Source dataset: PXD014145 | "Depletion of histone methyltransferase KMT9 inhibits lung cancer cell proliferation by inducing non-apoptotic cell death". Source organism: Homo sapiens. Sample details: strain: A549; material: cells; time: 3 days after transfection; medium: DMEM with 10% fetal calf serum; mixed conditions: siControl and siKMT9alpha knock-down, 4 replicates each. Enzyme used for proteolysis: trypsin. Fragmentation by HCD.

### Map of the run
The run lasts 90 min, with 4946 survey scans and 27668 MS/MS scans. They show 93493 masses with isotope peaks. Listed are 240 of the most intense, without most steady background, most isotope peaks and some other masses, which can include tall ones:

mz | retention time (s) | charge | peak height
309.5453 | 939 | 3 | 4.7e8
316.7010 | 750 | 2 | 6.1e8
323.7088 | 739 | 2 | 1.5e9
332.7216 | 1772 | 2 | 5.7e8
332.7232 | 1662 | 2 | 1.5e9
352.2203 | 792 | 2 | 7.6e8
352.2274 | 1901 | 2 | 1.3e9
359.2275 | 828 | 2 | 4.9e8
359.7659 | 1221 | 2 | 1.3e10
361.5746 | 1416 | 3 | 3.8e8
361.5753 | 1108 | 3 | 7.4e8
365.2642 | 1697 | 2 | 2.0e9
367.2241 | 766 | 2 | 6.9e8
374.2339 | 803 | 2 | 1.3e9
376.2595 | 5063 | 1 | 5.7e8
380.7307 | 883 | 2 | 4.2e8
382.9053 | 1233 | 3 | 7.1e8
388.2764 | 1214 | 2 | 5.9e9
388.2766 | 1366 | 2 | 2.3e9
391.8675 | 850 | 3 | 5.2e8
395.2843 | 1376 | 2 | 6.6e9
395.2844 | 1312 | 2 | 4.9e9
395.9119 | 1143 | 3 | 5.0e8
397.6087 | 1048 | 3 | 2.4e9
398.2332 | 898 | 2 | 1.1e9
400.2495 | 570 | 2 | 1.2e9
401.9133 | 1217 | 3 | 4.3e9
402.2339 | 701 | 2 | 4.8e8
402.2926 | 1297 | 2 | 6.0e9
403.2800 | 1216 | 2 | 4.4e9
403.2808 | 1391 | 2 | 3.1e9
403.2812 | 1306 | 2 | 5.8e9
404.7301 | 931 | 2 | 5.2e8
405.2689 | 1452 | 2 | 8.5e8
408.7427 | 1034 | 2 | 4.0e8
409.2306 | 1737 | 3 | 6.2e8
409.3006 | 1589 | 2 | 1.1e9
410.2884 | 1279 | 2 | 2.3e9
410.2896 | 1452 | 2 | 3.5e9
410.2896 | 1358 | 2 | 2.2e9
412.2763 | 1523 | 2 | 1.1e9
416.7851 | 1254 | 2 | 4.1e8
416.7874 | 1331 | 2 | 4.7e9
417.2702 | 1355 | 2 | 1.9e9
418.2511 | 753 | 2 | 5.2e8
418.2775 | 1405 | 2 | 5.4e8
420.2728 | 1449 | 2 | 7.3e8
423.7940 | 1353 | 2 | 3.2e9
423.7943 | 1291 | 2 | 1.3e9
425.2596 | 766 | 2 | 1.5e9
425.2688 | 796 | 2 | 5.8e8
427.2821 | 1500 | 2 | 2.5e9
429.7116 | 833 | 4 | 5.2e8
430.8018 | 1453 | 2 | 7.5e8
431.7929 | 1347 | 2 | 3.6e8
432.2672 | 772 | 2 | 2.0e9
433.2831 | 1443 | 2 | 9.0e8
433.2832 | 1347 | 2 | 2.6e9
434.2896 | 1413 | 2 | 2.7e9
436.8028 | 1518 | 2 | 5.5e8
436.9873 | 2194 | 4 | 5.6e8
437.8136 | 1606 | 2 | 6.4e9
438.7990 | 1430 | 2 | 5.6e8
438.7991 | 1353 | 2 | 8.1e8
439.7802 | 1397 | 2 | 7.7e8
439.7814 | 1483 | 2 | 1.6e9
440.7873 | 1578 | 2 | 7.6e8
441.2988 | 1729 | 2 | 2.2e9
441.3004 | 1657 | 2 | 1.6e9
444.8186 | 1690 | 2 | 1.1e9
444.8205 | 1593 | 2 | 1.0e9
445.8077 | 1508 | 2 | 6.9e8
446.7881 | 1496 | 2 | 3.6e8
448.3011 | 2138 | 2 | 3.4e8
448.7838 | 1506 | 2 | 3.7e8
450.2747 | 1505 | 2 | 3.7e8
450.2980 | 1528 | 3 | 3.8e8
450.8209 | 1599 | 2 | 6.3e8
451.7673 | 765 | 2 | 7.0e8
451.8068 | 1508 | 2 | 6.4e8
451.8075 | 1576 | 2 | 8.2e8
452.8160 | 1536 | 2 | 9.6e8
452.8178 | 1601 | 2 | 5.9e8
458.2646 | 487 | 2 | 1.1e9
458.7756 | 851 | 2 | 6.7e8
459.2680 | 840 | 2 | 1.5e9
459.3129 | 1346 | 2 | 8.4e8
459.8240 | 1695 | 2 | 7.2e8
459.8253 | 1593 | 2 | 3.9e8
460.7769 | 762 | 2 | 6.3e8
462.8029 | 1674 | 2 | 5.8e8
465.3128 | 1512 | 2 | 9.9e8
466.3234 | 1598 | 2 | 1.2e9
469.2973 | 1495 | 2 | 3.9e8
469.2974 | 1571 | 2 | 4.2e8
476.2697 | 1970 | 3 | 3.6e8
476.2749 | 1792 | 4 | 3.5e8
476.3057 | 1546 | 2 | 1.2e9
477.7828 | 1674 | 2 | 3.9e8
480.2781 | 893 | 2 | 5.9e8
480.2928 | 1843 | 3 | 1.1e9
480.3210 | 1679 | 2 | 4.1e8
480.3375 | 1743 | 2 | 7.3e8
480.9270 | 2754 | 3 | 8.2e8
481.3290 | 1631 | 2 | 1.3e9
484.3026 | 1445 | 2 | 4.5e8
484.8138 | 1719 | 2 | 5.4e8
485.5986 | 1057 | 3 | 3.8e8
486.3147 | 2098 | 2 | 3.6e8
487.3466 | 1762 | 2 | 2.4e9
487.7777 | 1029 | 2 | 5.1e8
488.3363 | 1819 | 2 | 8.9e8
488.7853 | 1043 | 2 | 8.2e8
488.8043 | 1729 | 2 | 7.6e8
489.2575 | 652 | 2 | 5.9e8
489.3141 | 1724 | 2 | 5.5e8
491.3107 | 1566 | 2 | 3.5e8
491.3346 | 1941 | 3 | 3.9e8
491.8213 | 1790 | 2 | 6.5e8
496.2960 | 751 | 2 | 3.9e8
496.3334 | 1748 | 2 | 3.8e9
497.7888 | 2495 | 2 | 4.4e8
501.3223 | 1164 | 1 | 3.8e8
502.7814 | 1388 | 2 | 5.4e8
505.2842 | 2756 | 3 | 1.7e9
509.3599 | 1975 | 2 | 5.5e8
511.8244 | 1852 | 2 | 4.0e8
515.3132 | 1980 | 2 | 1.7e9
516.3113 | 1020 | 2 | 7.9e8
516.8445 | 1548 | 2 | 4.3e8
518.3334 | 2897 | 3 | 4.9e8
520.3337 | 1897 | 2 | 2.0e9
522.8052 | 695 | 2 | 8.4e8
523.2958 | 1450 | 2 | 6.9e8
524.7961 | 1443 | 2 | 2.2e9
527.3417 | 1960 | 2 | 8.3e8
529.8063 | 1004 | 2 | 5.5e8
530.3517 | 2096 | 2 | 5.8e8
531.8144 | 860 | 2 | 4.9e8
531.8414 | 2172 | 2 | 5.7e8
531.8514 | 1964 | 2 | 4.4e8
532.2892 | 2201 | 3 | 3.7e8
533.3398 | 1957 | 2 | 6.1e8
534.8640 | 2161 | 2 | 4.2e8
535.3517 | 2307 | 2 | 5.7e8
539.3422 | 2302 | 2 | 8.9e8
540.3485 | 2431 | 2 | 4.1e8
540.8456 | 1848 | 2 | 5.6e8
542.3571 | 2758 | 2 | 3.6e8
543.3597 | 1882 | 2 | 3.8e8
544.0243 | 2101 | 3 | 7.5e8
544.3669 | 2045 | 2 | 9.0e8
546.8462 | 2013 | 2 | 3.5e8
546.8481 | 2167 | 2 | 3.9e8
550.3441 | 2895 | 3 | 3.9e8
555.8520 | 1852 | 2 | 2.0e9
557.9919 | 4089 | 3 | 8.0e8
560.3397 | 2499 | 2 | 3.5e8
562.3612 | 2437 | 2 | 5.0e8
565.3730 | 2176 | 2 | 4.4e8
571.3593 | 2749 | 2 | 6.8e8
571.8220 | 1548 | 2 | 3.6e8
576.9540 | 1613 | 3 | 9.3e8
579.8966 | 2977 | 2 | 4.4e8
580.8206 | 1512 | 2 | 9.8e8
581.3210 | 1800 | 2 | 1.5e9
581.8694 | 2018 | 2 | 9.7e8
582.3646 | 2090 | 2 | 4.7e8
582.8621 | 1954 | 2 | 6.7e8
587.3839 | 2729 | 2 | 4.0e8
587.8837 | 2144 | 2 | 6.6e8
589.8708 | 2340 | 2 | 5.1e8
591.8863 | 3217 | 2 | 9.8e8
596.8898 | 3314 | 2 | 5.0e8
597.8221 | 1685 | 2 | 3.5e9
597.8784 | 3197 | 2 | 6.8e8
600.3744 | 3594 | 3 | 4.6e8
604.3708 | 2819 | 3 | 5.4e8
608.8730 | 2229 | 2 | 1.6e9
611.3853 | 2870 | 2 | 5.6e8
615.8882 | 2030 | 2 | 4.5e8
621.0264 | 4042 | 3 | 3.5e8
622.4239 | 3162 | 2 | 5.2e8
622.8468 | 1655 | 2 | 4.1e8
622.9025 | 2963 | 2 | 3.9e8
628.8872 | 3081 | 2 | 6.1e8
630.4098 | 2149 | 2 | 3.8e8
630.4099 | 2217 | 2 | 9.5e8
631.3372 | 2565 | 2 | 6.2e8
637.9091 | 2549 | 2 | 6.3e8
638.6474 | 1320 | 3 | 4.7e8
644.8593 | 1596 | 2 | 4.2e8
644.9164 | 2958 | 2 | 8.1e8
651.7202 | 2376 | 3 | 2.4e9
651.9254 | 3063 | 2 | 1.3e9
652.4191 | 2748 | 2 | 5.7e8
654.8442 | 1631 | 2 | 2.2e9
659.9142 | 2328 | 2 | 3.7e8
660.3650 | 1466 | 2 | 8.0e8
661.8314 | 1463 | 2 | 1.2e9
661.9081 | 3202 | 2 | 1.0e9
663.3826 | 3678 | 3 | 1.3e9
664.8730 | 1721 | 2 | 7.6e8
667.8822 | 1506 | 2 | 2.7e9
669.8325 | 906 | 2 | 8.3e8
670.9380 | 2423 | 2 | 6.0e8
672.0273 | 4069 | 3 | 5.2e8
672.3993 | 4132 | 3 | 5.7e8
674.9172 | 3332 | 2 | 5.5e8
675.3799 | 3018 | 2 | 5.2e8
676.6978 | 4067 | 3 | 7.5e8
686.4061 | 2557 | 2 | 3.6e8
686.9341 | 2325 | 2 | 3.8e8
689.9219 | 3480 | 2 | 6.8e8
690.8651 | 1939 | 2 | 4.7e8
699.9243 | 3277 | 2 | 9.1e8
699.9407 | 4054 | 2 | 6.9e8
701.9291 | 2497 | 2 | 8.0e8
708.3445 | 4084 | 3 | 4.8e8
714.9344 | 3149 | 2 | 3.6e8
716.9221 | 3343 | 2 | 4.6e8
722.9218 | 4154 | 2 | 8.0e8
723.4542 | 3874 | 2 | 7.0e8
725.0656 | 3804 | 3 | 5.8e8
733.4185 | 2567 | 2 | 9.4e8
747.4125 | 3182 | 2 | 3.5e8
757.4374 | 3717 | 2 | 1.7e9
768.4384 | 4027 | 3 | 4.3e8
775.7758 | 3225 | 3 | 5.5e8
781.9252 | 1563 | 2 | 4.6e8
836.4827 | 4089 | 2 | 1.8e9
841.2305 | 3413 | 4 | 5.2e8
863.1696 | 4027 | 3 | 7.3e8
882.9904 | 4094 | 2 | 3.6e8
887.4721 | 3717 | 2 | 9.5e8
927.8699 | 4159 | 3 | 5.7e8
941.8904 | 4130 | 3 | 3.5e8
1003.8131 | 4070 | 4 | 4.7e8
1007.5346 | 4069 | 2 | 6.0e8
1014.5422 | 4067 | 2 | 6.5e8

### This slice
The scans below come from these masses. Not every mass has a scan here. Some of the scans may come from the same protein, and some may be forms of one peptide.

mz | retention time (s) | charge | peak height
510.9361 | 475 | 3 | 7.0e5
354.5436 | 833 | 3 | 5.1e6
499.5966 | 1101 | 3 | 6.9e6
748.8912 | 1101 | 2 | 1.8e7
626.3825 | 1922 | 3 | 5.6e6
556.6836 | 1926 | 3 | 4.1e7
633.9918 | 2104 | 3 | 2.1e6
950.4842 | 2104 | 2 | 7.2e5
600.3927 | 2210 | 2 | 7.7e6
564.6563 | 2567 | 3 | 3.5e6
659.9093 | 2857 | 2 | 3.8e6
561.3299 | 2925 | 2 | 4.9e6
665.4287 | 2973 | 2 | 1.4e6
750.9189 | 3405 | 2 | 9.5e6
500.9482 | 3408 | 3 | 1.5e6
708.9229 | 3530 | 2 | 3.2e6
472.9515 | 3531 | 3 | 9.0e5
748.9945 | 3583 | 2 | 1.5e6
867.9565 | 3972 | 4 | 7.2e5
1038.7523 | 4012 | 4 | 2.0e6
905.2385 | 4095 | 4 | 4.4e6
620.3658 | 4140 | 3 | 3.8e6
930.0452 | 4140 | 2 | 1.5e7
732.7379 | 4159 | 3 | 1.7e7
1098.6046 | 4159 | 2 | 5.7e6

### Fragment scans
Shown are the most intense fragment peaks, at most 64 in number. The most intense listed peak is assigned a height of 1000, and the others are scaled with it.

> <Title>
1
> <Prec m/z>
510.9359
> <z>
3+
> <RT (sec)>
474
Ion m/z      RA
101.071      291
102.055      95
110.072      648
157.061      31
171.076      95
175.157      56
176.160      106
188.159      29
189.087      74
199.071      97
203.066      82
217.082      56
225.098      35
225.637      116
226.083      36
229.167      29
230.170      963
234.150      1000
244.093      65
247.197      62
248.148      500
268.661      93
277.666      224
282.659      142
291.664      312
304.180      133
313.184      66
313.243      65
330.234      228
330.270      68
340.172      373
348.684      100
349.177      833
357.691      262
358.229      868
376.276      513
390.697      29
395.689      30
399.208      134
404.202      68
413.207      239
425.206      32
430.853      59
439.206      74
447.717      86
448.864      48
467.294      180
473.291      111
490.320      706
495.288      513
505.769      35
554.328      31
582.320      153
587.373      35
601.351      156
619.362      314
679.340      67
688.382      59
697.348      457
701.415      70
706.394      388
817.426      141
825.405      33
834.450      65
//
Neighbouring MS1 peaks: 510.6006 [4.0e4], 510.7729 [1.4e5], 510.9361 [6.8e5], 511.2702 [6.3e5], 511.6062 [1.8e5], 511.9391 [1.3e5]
What each peak is:
376.276 → y1
490.320 → y2
619.362 → y3
706.394 → y4
834.450 → y5
358.229 → b1
495.288 → b2
248.148 → b2²⁺
582.320 → b3
291.664 → b3²⁺
697.348 → b4
349.177 → b4²⁺
825.405 → b5
413.207 → b5²⁺
473.291 → y2-NH3
601.351 → y3-H2O
688.382 → y4-H2O
817.426 → y5-NH3
282.659 → b3-H2O²⁺
679.340 → b4-H2O
340.172 → b4-H2O²⁺
404.202 → b5-H2O²⁺
447.717 → b6-H2O²⁺
330.234 → a1
467.294 → a2
554.328 → a3
189.087 → int SE-CO
199.071 → int SE-H2O
203.066 → int SD
217.082 → int SE
225.098 → int HS
244.093 → int DQ
101.071 → Imm-Q
102.055 → Imm-E
110.072 → Imm-H
230.170 → cleaved tag
Candidate: (+229.16)-QHSDQSENK(+229.16) (confidence 0.99)
Protein: Zinc finger protein 64 (ZFP64, Q9NTW7)

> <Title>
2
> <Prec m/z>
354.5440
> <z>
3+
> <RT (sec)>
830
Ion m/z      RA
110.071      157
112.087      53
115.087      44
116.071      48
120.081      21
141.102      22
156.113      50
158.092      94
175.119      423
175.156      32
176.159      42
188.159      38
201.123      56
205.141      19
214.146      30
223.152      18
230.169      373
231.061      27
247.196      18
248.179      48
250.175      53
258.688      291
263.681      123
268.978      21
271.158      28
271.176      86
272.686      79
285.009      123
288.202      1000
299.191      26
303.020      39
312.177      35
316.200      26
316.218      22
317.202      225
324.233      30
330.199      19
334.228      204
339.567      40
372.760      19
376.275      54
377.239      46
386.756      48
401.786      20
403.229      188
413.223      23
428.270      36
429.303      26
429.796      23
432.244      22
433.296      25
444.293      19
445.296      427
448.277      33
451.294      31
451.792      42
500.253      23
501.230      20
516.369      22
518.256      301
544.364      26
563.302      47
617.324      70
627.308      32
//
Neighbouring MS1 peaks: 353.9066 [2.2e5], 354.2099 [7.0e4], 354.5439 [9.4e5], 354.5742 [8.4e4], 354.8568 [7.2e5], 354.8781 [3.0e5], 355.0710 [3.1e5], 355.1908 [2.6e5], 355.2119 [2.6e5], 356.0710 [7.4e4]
What each peak is:
175.119 → y1
288.202 → y2
403.229 → y3
518.256 → y4
617.324 → y5
445.296 → b2
223.152 → b2²⁺
544.364 → b3
272.686 → b3²⁺
330.199 → b4²⁺
158.092 → y1-NH3
271.176 → y2-NH3
501.230 → y4-NH3
428.270 → b2-NH3
214.146 → b2-H2O²⁺
263.681 → b3-H2O²⁺
516.369 → a3
231.061 → int DD
112.087 → Imm-R-NH3
230.169 → cleaved tag
Candidate: SK(+229.16)VDDLR (confidence 0.95)
Protein: 26S proteasome regulatory subunit 4 (PSMC1, P62191)

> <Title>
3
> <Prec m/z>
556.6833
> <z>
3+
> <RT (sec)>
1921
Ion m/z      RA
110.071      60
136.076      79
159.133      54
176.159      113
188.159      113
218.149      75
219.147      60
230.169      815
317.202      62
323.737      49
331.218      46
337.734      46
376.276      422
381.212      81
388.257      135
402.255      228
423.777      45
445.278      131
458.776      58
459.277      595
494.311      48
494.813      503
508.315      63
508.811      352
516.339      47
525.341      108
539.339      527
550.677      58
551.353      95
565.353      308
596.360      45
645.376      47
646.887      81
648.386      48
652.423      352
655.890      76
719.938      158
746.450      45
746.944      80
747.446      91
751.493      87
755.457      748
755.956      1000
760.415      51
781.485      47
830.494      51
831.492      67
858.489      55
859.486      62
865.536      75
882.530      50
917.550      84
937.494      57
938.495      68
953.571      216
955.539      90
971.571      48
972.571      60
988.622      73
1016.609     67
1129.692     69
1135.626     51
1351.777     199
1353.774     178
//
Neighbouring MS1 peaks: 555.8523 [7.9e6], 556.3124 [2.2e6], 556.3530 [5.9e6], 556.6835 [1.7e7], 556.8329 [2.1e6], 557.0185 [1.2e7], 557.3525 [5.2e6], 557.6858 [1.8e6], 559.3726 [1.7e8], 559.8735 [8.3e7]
What each peak is:
376.276 → y1
539.339 → y2
652.423 → y3
751.493 → y4
865.536 → y5
317.202 → b1
337.734 → b2²⁺
402.255 → b3²⁺
917.550 → b4
459.277 → b4²⁺
1016.609 → b5
508.811 → b5²⁺
1129.692 → b6
565.353 → b6²⁺
646.887 → b7²⁺
988.622 → a5
550.677 → prec-H2O³⁺
136.076 → Imm-Y
230.169 → cleaved tag
Candidate: (+229.16)-SK(+229.16)ENVLYK(+229.16) (confidence 0.99)
Protein: 26S proteasome regulatory subunit 4 (PSMC1, P62191)

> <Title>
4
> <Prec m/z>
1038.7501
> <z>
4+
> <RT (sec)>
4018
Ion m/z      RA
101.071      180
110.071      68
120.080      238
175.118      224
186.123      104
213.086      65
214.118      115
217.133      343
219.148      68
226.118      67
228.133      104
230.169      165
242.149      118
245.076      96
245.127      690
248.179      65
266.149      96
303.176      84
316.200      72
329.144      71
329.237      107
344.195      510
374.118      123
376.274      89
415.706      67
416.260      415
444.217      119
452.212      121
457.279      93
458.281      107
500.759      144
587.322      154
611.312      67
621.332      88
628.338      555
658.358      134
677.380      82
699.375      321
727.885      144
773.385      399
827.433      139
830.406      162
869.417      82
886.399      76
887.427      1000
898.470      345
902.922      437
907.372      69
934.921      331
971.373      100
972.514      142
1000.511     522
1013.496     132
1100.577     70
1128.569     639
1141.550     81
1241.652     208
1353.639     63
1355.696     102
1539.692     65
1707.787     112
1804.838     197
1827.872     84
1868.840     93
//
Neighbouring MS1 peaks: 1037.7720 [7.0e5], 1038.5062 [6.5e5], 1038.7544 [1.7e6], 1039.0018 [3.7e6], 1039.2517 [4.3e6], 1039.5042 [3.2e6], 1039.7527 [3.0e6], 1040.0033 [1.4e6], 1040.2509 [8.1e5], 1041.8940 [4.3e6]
What each peak is:
175.118 → y1
303.176 → y2
416.260 → y3
266.149 → y4²⁺
628.338 → y5
699.375 → y6
827.433 → y7
898.470 → y8
1013.496 → y9
1141.550 → y10
886.399 → y16²⁺
1868.840 → y17
934.921 → y17²⁺
329.237 → b1
458.281 → b2
587.322 → b3
658.358 → b4
773.385 → b5
830.406 → b6
887.427 → b7
1000.511 → b8
1128.569 → b9
1241.652 → b10
1355.696 → b11
1827.872 → b15
611.312 → y5-NH3
1353.639 → y12-CH4SO
1539.692 → y14-CH4SO
1707.787 → y16-CH4SO
1804.838 → y17-CH4SO
902.922 → y17-CH4SO²⁺
869.417 → b7-H2O
972.514 → a8
1100.577 → a9
186.123 → int NV-CO
213.086 → int PD
214.118 → int NV
217.133 → int PF-CO
226.118 → int PAG
228.133 → int IN
242.149 → int LQ
245.076 → int DE
245.127 → int PF
329.144 → int NVD
344.195 → int PFV
374.118 → int DEE
452.212 → int PPAGE
457.279 → int PFVL
101.071 → Imm-Q
120.080 → Imm-F
230.169 → cleaved tag
Candidate: (+229.16)-VEEADGGLQINVDEEPFVLPPAGEM(+15.99)EQDAQAPDLQR (confidence 0.99)
Protein: 28S rRNA (cytosine(4447)-C(5))-methyltransferase (NOP2, P46087)

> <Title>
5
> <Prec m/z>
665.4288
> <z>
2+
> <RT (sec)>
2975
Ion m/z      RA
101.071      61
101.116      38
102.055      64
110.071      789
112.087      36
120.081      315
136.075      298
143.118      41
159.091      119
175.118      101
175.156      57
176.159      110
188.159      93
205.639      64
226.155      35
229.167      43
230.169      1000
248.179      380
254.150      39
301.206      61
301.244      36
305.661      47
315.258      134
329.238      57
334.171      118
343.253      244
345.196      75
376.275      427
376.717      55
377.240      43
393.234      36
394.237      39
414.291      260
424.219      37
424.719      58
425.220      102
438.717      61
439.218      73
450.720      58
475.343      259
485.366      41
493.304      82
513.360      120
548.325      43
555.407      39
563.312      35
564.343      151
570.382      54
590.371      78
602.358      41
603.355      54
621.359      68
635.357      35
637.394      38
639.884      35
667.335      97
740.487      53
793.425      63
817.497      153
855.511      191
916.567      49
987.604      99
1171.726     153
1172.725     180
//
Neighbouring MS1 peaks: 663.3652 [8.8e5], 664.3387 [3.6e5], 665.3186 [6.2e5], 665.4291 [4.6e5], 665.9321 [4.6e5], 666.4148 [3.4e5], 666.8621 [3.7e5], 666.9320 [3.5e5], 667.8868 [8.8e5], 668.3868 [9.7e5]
What each peak is:
376.275 → y1
475.343 → y2
590.371 → y3
817.497 → y6
916.567 → y7
987.604 → y8
343.253 → b1
414.291 → b2
513.360 → b3
570.382 → b4
740.487 → b6
855.511 → b7
315.258 → a1
485.366 → a3
230.169 → cleaved tag
Candidate: (+229.16)-LAVGGLDVK(+229.16) (confidence 0.99)
Protein: Probable ATP-dependent RNA helicase DDX27 (DDX27, Q96GQ7)

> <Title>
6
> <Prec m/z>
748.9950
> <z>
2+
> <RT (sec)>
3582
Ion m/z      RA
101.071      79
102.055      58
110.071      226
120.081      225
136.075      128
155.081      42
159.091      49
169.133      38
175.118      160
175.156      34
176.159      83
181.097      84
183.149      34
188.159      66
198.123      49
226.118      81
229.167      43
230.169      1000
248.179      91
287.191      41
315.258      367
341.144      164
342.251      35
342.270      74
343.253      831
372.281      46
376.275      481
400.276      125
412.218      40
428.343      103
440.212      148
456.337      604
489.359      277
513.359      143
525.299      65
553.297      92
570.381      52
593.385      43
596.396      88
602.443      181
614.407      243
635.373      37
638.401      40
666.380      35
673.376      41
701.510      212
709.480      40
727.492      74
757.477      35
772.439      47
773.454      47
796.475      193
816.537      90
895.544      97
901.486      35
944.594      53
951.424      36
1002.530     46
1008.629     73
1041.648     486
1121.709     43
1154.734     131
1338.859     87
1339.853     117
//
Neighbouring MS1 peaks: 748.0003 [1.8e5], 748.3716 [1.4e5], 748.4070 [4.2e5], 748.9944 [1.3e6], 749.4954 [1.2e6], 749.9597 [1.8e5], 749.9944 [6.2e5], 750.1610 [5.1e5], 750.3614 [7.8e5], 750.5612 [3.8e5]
What each peak is:
376.275 → y1
489.359 → y2
602.443 → y3
701.510 → y4
816.537 → y5
944.594 → y6
1041.648 → y7
1154.734 → y8
343.253 → b1
456.337 → b2
796.475 → b5
895.544 → b6
1008.629 → b7
1121.709 → b8
315.258 → a1
428.343 → a2
198.123 → int PQ-CO
226.118 → int PQ
341.144 → int PQD
440.212 → int PQDV
553.297 → int PQDVI
666.380 → int PQDVIL
101.071 → Imm-Q
230.169 → cleaved tag
Candidate: (+229.16)-ILPQDVILK(+229.16) (confidence 0.99)
Protein: Probable ATP-dependent RNA helicase DDX27 (DDX27, Q96GQ7)

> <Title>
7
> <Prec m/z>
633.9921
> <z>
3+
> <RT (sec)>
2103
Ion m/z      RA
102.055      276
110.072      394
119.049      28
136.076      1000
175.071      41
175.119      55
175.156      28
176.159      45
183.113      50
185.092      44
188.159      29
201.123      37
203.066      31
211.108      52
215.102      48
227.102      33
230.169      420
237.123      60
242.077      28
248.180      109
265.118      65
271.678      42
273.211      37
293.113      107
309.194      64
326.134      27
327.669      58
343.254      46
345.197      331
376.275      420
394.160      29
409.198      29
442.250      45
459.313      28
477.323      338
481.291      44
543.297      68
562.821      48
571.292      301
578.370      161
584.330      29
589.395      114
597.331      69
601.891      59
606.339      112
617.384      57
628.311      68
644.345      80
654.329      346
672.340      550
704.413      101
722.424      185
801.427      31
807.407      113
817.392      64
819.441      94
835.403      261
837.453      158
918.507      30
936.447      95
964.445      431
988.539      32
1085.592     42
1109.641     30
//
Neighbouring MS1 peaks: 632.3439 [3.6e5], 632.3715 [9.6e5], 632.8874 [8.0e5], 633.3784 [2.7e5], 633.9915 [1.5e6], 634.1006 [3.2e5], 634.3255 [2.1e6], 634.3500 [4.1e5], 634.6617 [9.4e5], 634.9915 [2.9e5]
What each peak is:
376.275 → y1
477.323 → y2
578.370 → y3
722.424 → y5
837.453 → y6
345.197 → b1
442.250 → b2
571.292 → b3
672.340 → b4
835.403 → b5
964.445 → b6
459.313 → y2-H2O
617.384 → y4-H2O
309.194 → y4-H2O²⁺
704.413 → y5-H2O
819.441 → y6-H2O
918.507 → y7-H2O
654.329 → b4-H2O
817.392 → b5-H2O
543.297 → a3
644.345 → a4
807.407 → a5
936.447 → a6
628.311 → prec-NH3³⁺
175.071 → int DS-CO
203.066 → int DS
215.102 → int VD
227.102 → int PE
237.123 → int TY-CO
265.118 → int TY
293.113 → int YE
394.160 → int ETY
102.055 → Imm-E
136.076 → Imm-Y
230.169 → cleaved tag
Candidate: (+229.16)-DPETYEVDSGTTK(+229.16) (confidence 0.99)
Protein: DNA-directed RNA polymerase I subunit RPA43 (POLR1F, Q3B726)

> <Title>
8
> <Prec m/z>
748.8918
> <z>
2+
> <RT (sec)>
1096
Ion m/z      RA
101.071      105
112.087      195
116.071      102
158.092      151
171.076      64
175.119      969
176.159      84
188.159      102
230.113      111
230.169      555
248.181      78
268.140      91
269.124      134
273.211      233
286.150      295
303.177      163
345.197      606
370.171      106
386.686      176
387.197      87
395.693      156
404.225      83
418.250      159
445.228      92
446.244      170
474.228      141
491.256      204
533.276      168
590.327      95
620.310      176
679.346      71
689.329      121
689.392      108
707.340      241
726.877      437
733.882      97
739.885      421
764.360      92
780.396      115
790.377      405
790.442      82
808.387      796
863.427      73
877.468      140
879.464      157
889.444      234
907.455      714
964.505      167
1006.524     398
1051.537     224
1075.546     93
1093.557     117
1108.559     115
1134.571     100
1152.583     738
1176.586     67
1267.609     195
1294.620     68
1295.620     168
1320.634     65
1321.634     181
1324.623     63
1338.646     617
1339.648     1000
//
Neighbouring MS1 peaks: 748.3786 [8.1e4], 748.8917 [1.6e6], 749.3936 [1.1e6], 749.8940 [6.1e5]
What each peak is:
175.119 → y1
303.177 → y2
404.225 → y3
491.256 → y4
590.327 → y5
689.392 → y6
790.442 → y7
877.468 → y8
964.505 → y9
1051.537 → y10
1152.583 → y11
345.197 → b1
446.244 → b2
533.276 → b3
620.310 → b4
707.340 → b5
808.387 → b6
907.455 → b7
1006.524 → b8
1093.557 → b9
158.092 → y1-NH3
286.150 → y2-NH3
387.197 → y3-NH3
474.228 → y4-NH3
1134.571 → y11-H2O
689.329 → b5-H2O
790.377 → b6-H2O
889.444 → b7-H2O
1075.546 → b9-H2O
1176.586 → b10-H2O
418.250 → a2
679.346 → a5
780.396 → a6
879.464 → a7
739.885 → prec-H2O²⁺
230.113 → int TQ
101.071 → Imm-Q
112.087 → Imm-R-NH3
230.169 → cleaved tag
Candidate: (+229.16)-DTSSSTVVSTQR (confidence 0.99)
Protein: Cytotoxic granule associated RNA binding protein TIA1 (TIA1, P31483)

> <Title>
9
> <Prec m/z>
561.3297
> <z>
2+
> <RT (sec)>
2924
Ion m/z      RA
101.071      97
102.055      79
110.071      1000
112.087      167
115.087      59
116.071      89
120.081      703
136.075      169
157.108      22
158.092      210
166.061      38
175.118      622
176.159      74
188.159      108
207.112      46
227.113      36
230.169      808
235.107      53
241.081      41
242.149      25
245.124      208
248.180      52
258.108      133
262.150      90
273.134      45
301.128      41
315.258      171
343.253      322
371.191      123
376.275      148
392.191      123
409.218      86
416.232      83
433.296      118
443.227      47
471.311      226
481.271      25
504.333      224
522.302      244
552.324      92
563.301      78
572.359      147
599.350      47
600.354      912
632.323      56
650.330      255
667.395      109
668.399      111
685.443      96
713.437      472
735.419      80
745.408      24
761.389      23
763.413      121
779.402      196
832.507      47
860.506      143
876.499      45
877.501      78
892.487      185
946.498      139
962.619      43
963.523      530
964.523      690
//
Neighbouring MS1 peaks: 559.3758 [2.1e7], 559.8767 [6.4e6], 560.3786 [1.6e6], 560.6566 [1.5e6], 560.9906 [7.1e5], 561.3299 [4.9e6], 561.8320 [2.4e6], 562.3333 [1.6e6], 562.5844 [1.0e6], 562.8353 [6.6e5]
What each peak is:
175.118 → y1
262.150 → y2
409.218 → y3
522.302 → y4
779.402 → y6
343.253 → b1
471.311 → b2
600.354 → b3
713.437 → b4
860.506 → b5
157.108 → y1-H2O
158.092 → y1-NH3
245.124 → y2-NH3
392.191 → y3-NH3
761.389 → y6-H2O
315.258 → a1
572.359 → a3
685.443 → a4
832.507 → a5
552.324 → prec-H2O²⁺
207.112 → int FS-CO
235.107 → int FS
258.108 → int QE
371.191 → int QEI
101.071 → Imm-Q
102.055 → Imm-E
112.087 → Imm-R-NH3
120.081 → Imm-F
230.169 → cleaved tag
Candidate: (+229.16)-LQEIFSR (confidence 0.60); alternatively (+229.16)-LQELFSR (confidence 0.40)
Mass alone cannot separate the I and L versions.
Protein: Lysine-specific demethylase 3B (KDM3B, Q7LBC6) (or a close relative)

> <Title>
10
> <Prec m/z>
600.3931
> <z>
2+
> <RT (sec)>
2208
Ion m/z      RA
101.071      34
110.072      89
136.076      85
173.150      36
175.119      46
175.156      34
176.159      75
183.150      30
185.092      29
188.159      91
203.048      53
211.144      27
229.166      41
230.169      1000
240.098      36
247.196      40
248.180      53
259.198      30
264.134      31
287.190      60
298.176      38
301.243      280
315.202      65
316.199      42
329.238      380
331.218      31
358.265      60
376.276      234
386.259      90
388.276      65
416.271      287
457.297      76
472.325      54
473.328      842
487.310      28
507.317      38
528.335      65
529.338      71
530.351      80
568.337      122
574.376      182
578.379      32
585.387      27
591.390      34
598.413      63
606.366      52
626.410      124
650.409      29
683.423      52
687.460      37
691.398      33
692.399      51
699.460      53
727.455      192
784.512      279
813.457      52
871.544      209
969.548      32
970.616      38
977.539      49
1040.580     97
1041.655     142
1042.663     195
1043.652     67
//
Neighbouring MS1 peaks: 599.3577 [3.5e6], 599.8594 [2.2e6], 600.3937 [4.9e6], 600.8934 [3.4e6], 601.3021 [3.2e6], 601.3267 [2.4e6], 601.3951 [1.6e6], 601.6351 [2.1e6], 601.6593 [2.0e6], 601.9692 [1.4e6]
What each peak is:
376.276 → y1
473.328 → y2
574.376 → y3
687.460 → y4
784.512 → y5
871.544 → y6
329.238 → b1
416.271 → b2
626.410 → b4
727.455 → b5
358.265 → y1-H2O
301.243 → a1
388.276 → a2
598.413 → a4
699.460 → a5
591.390 → prec-H2O²⁺
183.150 → int PL-CO
185.092 → int SP
211.144 → int PL
298.176 → int SPL
230.169 → cleaved tag
Candidate: (+229.16)-VSPLTPK(+229.16) (confidence 0.99)
Protein: Lysine-specific demethylase 3B (KDM3B, Q7LBC6)

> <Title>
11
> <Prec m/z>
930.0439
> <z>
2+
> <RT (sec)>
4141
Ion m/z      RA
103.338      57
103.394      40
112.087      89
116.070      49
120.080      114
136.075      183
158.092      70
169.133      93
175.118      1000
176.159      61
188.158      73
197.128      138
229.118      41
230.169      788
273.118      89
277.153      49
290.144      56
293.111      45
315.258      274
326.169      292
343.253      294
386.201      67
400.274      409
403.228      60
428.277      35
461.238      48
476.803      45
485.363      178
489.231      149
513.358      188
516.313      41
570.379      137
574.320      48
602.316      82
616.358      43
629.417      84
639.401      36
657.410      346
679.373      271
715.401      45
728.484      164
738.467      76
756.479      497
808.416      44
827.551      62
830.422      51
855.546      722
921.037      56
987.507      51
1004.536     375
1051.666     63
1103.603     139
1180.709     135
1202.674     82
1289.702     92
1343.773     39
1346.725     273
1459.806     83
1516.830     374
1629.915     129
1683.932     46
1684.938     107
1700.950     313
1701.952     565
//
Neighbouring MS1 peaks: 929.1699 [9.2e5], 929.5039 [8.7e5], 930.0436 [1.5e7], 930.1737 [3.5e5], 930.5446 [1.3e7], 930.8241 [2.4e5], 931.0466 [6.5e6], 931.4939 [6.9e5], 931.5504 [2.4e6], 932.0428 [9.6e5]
What each peak is:
175.118 → y1
290.144 → y2
403.228 → y3
516.313 → y4
679.373 → y5
808.416 → y6
1004.536 → y8
1103.603 → y9
1202.674 → y10
1289.702 → y11
1346.725 → y12
1459.806 → y13
1516.830 → y14
343.253 → b1
400.274 → b2
513.358 → b3
570.379 → b4
657.410 → b5
756.479 → b6
855.546 → b7
1051.666 → b9
1180.709 → b10
1343.773 → b11
158.092 → y1-NH3
273.118 → y2-NH3
386.201 → y3-NH3
987.507 → y8-NH3
639.401 → b5-H2O
738.467 → b6-H2O
315.258 → a1
485.363 → a3
629.417 → a5
728.484 → a6
827.551 → a7
921.037 → prec-H2O²⁺
169.133 → int VP-CO
197.128 → int VP
229.118 → int VE
277.153 → int YL
293.111 → int EY
326.169 → int PVE
489.231 → int PVEY
602.316 → int PVEYL
715.401 → int PVEYLL
112.087 → Imm-R-NH3
136.075 → Imm-Y
230.169 → cleaved tag
Candidate: (+229.16)-LGLGSVVPVEYLLDR (confidence 0.99)
Protein: Lysine-specific demethylase 3B (KDM3B, Q7LBC6)

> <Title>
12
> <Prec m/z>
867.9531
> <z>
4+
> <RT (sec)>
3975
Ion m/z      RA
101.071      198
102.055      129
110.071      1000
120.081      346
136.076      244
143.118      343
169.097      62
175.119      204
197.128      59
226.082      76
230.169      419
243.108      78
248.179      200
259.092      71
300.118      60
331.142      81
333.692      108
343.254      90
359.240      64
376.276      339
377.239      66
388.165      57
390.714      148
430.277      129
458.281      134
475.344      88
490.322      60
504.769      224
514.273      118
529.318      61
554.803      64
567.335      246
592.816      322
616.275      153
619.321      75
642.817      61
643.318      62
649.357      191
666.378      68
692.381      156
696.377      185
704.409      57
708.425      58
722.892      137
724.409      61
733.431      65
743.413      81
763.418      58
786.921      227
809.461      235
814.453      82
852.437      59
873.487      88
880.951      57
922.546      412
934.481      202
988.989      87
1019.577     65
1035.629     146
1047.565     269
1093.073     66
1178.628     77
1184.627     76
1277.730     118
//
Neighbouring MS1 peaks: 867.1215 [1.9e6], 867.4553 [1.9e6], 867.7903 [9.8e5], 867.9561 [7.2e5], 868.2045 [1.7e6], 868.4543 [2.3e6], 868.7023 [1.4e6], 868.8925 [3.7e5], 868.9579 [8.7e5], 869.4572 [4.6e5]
What each peak is:
175.119 → y1
359.240 → y3
430.277 → y4
567.335 → y5
696.377 → y6
809.461 → y7
922.546 → y8
1035.629 → y9
1277.730 → y11
377.239 → b1
490.322 → b2
692.381 → b4
763.418 → b5
934.481 → b7
1047.565 → b8
1184.627 → b9
592.816 → b9²⁺
649.357 → b10²⁺
722.892 → b11²⁺
786.921 → b12²⁺
852.437 → b13²⁺
880.951 → b14²⁺
988.989 → b16²⁺
1019.577 → a8
243.108 → int QN
101.071 → Imm-Q
102.055 → Imm-E
110.071 → Imm-H
120.081 → Imm-F
230.169 → cleaved tag
Candidate: (+229.16)-FLSDANGLHLFQMGTDSQNQILLEHAALR (confidence 0.99)
Protein: Lysine-specific demethylase 3B (KDM3B, Q7LBC6)

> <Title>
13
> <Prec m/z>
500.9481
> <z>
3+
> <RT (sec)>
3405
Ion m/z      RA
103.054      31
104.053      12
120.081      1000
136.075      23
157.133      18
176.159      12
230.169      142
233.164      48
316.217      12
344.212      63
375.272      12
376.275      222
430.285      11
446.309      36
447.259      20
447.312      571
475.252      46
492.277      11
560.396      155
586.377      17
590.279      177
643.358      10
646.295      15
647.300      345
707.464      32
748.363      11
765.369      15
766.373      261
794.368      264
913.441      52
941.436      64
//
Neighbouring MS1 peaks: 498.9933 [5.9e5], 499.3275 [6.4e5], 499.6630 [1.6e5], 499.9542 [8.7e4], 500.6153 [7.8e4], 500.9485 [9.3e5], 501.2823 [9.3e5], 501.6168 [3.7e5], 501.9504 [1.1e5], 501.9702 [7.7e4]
What each peak is:
376.275 → y1
447.312 → y2
560.396 → y3
707.464 → y4
344.212 → b1
475.252 → b2
590.279 → b3
647.300 → b4
794.368 → b5
941.436 → b6
430.285 → y2-NH3
316.217 → a1
447.259 → a2
766.373 → a5
913.441 → a6
104.053 → Imm-M
120.081 → Imm-F
230.169 → cleaved tag
Candidate: (+229.16)-NMDGFFIAK(+229.16) (confidence 0.99)
Protein: 28S rRNA (cytosine(4447)-C(5))-methyltransferase (NOP2, P46087)

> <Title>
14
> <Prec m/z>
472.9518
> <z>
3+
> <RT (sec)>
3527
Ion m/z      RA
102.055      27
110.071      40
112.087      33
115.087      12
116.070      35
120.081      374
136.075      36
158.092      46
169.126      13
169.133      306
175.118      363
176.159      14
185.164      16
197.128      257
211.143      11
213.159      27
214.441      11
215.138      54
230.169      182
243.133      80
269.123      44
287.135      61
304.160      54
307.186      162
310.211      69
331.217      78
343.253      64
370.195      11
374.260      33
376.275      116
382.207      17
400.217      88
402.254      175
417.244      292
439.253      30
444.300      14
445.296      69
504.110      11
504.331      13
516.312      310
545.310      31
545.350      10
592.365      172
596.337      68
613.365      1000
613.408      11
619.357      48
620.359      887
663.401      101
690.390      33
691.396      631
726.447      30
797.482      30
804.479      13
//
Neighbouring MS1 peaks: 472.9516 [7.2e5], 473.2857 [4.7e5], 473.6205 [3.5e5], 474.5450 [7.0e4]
What each peak is:
175.118 → y1
304.160 → y2
417.244 → y3
516.312 → y4
613.365 → y5
307.186 → y5²⁺
726.447 → y6
797.482 → y7
331.217 → b1
402.254 → b2
620.359 → b4
691.396 → b5
804.479 → b6
158.092 → y1-NH3
287.135 → y2-NH3
400.217 → y3-NH3
596.337 → y5-NH3
374.260 → a2
445.296 → a3
592.365 → a4
663.401 → a5
169.133 → int PV-CO
185.164 → int VL-CO
197.128 → int PV
211.143 → int LP
213.159 → int VL
215.138 → int LE-CO
243.133 → int LE
310.211 → int LPV
439.253 → int PVLE
102.055 → Imm-E
112.087 → Imm-R-NH3
120.081 → Imm-F
230.169 → cleaved tag
Candidate: (+229.16)-TAAFALPVLER (confidence 0.99)
Protein: Probable ATP-dependent RNA helicase DDX27 (DDX27, Q96GQ7)

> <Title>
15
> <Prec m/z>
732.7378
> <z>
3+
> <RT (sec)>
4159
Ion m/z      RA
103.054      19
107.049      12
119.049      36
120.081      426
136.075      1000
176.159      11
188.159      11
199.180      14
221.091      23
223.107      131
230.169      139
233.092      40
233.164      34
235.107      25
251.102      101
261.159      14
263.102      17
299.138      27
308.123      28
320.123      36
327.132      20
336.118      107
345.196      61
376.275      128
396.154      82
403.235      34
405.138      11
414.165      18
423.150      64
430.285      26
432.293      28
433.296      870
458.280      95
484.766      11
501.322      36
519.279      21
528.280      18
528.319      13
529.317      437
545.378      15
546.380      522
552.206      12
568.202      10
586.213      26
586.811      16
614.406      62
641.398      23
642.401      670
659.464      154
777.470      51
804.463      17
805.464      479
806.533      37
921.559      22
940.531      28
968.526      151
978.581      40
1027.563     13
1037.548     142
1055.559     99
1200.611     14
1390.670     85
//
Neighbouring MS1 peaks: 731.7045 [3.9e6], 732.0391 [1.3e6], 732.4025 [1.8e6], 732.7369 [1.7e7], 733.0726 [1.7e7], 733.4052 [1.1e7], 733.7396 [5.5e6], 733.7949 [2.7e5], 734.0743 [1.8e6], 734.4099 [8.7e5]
What each peak is:
376.275 → y1
433.296 → y2
546.380 → y3
659.464 → y4
806.533 → y5
921.559 → y6
978.581 → y7
345.196 → b1
458.280 → b2
529.317 → b3
642.401 → b4
805.464 → b5
968.526 → b6
1055.559 → b7
1390.670 → b10
1037.548 → b7-H2O
1200.611 → b8-H2O
430.285 → a2
501.322 → a3
614.406 → a4
777.470 → a5
940.531 → a6
1027.563 → a7
221.091 → int YG
223.107 → int YS-CO
233.092 → int YS-H2O
233.164 → int FL-CO
235.107 → int DF-CO
251.102 → int YS
261.159 → int FL
263.102 → int DF
299.138 → int YY-CO
308.123 → int SYG
320.123 → int GDF
327.132 → int YY
336.118 → int YGD
396.154 → int YYS-H2O
414.165 → int YYS
423.150 → int SYGD
120.081 → Imm-F
136.075 → Imm-Y
230.169 → cleaved tag
Candidate: (+229.16)-DLAIYYSYGDFLLGK(+229.16) (confidence 0.99)
Protein: 28S rRNA (cytosine(4447)-C(5))-methyltransferase (NOP2, P46087)

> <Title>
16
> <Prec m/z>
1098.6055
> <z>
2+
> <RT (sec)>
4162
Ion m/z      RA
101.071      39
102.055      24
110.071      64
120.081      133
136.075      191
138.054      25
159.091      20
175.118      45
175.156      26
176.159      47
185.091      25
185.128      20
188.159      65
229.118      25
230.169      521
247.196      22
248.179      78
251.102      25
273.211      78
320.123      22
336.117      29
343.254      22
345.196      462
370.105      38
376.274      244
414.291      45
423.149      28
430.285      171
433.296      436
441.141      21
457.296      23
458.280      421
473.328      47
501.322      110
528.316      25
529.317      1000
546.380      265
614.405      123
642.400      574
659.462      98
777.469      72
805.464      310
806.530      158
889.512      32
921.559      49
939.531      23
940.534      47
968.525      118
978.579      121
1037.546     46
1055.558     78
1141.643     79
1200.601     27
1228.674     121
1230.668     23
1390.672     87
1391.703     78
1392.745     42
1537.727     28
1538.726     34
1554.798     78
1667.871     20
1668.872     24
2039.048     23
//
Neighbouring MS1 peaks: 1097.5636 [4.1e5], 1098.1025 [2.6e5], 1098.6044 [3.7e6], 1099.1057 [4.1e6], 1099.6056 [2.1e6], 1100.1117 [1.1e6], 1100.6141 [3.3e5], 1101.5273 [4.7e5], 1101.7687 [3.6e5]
Same neutral mass as scan 15, at another charge and at about the same time. Recurring here: that scan's b10, y1, y2, y3, y4, y5, y6 and y7.
What each peak is:
376.274 → y1
433.296 → y2
546.380 → y3
659.462 → y4
806.530 → y5
921.559 → y6
978.579 → y7
1141.643 → y8
1228.674 → y9
1554.798 → y11
1667.871 → y12
345.196 → b1
458.280 → b2
529.317 → b3
642.400 → b4
805.464 → b5
968.525 → b6
1055.558 → b7
1390.672 → b10
1537.727 → b11
1037.546 → b7-H2O
1200.601 → b8-H2O
430.285 → a2
501.322 → a3
614.405 → a4
777.469 → a5
940.534 → a6
185.128 → int LA
251.102 → int YS
320.123 → int GDF
336.117 → int YGD
423.149 → int SYGD
120.081 → Imm-F
136.075 → Imm-Y
230.169 → cleaved tag
1538.726 → b11 M+1
1668.872 → y12 M+1
Candidate: (+229.16)-DLAIYYSYGDFLLGK(+229.16) (confidence 0.99)
Protein: 28S rRNA (cytosine(4447)-C(5))-methyltransferase (NOP2, P46087)

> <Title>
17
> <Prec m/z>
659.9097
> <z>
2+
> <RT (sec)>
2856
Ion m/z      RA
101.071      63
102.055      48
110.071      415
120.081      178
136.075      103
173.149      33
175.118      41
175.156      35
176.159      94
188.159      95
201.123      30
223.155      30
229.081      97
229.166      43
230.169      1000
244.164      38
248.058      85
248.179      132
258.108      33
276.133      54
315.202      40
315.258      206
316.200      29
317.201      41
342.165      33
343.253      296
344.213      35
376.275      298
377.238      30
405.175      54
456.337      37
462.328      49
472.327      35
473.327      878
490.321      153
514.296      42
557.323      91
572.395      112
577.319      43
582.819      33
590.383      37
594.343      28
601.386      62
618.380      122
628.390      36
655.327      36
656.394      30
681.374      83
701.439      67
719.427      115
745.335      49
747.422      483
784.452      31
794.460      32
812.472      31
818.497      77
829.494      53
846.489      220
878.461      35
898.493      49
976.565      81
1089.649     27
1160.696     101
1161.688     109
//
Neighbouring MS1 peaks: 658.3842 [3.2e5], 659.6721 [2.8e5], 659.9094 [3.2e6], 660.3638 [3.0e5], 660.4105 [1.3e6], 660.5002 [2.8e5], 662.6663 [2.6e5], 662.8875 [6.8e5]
What each peak is:
376.275 → y1
473.327 → y2
572.395 → y3
701.439 → y4
829.494 → y5
976.565 → y6
343.253 → b1
490.321 → b2
618.380 → b3
747.422 → b4
846.489 → b5
812.472 → y5-NH3
315.258 → a1
462.328 → a2
590.383 → a3
719.427 → a4
818.497 → a5
258.108 → int QE
276.133 → int FQ
405.175 → int FQE
101.071 → Imm-Q
102.055 → Imm-E
120.081 → Imm-F
230.169 → cleaved tag
Candidate: (+229.16)-LFQEVPK(+229.16) (confidence 0.99)
Protein: Homeobox protein cut-like 1 (CUX1, P39880) (or a close relative)

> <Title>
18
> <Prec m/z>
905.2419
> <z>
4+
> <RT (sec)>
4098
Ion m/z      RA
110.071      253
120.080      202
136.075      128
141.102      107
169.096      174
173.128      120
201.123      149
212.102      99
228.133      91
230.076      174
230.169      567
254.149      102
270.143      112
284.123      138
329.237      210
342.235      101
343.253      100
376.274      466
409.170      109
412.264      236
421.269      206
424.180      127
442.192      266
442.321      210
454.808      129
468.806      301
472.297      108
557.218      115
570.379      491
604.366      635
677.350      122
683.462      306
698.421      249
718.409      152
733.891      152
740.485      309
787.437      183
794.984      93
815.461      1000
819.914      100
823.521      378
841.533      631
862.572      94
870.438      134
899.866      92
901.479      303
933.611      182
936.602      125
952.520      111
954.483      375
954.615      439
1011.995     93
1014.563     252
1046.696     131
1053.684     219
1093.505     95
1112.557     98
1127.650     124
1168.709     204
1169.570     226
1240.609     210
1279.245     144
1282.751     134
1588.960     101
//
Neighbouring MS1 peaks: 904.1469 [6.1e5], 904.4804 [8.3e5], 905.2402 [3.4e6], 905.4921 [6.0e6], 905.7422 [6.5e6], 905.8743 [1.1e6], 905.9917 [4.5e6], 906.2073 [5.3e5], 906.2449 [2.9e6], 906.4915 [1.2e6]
What each peak is:
376.274 → y1
604.366 → y3
718.409 → y4
815.461 → y5
952.520 → y6
1112.557 → y7
1169.570 → y8
1240.609 → y9
677.350 → y10²⁺
733.891 → y11²⁺
819.914 → y13²⁺
870.438 → y14²⁺
954.483 → y16²⁺
1011.995 → y17²⁺
329.237 → b1
442.321 → b2
570.379 → b3
683.462 → b4
740.485 → b5
841.533 → b6
954.615 → b7
1053.684 → b8
1168.709 → b9
1282.751 → b10
823.521 → b6-H2O
936.602 → b7-H2O
141.102 → int PA-CO
169.096 → int PA
173.128 → int TV-CO
201.123 → int TV
212.102 → int PN
228.133 → int NL
230.076 → int DN
270.143 → int PAT
284.123 → int DPA
442.192 → int PATGD
110.071 → Imm-H
230.169 → cleaved tag
Candidate: (+229.16)-VIQLGTLVDNLTVDPATGDILAGC(+57.02)HPNPMK(+229.16) (confidence 0.99)
Protein: Serum paraoxonase/lactonase 3 (PON3, Q15166)

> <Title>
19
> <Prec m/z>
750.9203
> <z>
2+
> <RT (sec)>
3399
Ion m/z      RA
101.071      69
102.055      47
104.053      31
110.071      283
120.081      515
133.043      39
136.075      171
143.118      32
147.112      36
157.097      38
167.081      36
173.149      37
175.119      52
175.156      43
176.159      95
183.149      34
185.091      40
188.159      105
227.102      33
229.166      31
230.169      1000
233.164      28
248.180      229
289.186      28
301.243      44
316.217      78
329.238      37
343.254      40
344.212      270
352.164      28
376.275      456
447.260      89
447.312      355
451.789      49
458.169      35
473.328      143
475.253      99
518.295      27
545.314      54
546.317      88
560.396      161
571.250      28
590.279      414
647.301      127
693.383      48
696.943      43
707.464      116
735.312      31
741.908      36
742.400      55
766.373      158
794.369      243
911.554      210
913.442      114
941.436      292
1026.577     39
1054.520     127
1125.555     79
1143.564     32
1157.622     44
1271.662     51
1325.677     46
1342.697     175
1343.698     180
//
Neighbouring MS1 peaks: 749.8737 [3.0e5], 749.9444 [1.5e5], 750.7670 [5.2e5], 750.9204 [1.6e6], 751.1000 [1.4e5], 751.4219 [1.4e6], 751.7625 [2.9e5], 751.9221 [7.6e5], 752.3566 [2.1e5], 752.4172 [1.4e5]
The same neutral mass as scan 13, in a different charge state and at about the same time. The peaks in common include scan 13's b3, b4, b5, b6, y1, y2, y3 and y4.
What each peak is:
376.275 → y1
447.312 → y2
560.396 → y3
707.464 → y4
911.554 → y6
1026.577 → y7
1157.622 → y8
344.212 → b1
475.253 → b2
590.279 → b3
647.301 → b4
794.369 → b5
941.436 → b6
1054.520 → b7
1125.555 → b8
316.217 → a1
447.260 → a2
766.373 → a5
913.442 → a6
741.908 → prec-H2O²⁺
742.400 → prec-NH3²⁺
352.164 → int GFF
104.053 → Imm-M
120.081 → Imm-F
230.169 → cleaved tag
Candidate: (+229.16)-NMDGFFIAK(+229.16) (confidence 0.99)
Protein: 28S rRNA (cytosine(4447)-C(5))-methyltransferase (NOP2, P46087)

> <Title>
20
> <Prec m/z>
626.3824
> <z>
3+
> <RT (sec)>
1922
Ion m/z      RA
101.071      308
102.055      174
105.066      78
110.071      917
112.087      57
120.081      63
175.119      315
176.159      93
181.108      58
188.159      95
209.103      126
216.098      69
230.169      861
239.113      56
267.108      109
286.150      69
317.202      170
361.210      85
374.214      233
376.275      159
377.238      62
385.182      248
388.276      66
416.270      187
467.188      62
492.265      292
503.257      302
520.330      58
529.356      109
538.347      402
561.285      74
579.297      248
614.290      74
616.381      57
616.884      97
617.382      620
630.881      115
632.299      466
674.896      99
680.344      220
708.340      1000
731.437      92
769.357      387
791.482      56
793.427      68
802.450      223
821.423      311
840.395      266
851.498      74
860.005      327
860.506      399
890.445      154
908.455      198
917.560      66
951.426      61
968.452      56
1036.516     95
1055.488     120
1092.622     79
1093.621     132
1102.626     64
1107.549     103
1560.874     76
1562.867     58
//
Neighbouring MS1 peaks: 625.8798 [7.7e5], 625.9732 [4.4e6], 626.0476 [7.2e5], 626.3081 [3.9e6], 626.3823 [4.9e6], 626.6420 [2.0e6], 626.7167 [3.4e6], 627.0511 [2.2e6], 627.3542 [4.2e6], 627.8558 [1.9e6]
What each peak is:
376.275 → y1
520.330 → y3
617.382 → y4
538.347 → y6²⁺
674.896 → y9²⁺
731.437 → y10²⁺
317.202 → b1
416.270 → b2
529.356 → b3
802.450 → b6
630.881 → b8²⁺
388.276 → a2
230.169 → cleaved tag
Candidate: (+229.16)-SVLGTDTK(+229.16)PGSK(+229.16) (confidence 0.99)
Protein: Lysine-specific demethylase 3B (KDM3B, Q7LBC6)
Looks chimeric with: (+229.16)-FDSELSQAHEEAQR (3+), giving y1 175.119, y3 374.214, b2 492.265, y4 503.257, b3 579.297, y5 632.299, b4 708.340, y6 769.357, b5 821.423, y7 840.395, b6 908.455, y8 968.452, b7 1036.516, y9 1055.488, b8 1107.549

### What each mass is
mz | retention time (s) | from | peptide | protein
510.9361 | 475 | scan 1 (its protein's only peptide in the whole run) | (+229.16)-QHSDQSENK(+229.16) | ZFP64 (rests on one peptide)
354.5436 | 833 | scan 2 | SK(+229.16)VDDLR | PSMC1
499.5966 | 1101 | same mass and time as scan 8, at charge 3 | (+229.16)-DTSSSTVVSTQR | TIA1
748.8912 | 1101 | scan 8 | (+229.16)-DTSSSTVVSTQR | TIA1
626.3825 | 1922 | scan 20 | (+229.16)-SVLGTDTK(+229.16)PGSK(+229.16) | KDM3B
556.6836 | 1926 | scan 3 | (+229.16)-SK(+229.16)ENVLYK(+229.16) | PSMC1
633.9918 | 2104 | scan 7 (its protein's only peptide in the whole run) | (+229.16)-DPETYEVDSGTTK(+229.16) | POLR1F (rests on one peptide)
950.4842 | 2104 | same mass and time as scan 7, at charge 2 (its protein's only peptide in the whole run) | (+229.16)-DPETYEVDSGTTK(+229.16) | POLR1F (rests on one peptide)
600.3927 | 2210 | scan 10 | (+229.16)-VSPLTPK(+229.16) | KDM3B
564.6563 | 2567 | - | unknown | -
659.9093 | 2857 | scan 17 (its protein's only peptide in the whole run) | (+229.16)-LFQEVPK(+229.16) | CUX1 (or a close relative) (rests on one peptide)
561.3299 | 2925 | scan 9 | (+229.16)-LQEIFSR (I or L uncertain) | KDM3B (or a close relative)
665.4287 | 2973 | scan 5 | (+229.16)-LAVGGLDVK(+229.16) | DDX27
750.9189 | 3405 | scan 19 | (+229.16)-NMDGFFIAK(+229.16) | NOP2
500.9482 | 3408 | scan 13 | (+229.16)-NMDGFFIAK(+229.16) | NOP2
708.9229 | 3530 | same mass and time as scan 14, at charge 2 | (+229.16)-TAAFALPVLER | DDX27
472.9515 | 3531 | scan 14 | (+229.16)-TAAFALPVLER | DDX27
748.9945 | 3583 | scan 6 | (+229.16)-ILPQDVILK(+229.16) | DDX27
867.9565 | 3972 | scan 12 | (+229.16)-FLSDANGLHLFQMGTDSQNQILLEHAALR | KDM3B
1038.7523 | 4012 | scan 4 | (+229.16)-VEEADGGLQINVDEEPFVLPPAGEM(+15.99)EQDAQAPDLQR | NOP2
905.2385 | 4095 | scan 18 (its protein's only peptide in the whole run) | (+229.16)-VIQLGTLVDNLTVDPATGDILAGC(+57.02)HPNPMK(+229.16) | PON3 (rests on one peptide)
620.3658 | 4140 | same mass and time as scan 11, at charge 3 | (+229.16)-LGLGSVVPVEYLLDR | KDM3B
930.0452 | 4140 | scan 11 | (+229.16)-LGLGSVVPVEYLLDR | KDM3B
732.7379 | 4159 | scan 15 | (+229.16)-DLAIYYSYGDFLLGK(+229.16) | NOP2
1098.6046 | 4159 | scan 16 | (+229.16)-DLAIYYSYGDFLLGK(+229.16) | NOP2

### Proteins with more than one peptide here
- Scans 2 and 3: 2 peptides of 26S proteasome regulatory subunit 4 (PSMC1, P62191). These scans cover residues 97-103 and 422-429 of its 440 residues.
- Scans 4, 13, 15, 16 and 19: 3 peptides of 28S rRNA (cytosine(4447)-C(5))-methyltransferase (NOP2, P46087). These scans cover residues 203-238, 273-287 and 575-583 of its 812 residues.
- Scans 5, 6 and 14: 3 peptides of Probable ATP-dependent RNA helicase DDX27 (DDX27, Q96GQ7). These scans cover residues 238-248, 291-299 and 559-567 of its 765 residues.
- Scans 9, 10, 11, 12 and 20: 5 peptides of Lysine-specific demethylase 3B (KDM3B, Q7LBC6). These scans cover residues 129-143, 147-175, 187-193, 573-584 and 1266-1272 of its 1761 residues. 1 of the peptides could also come from a close relative.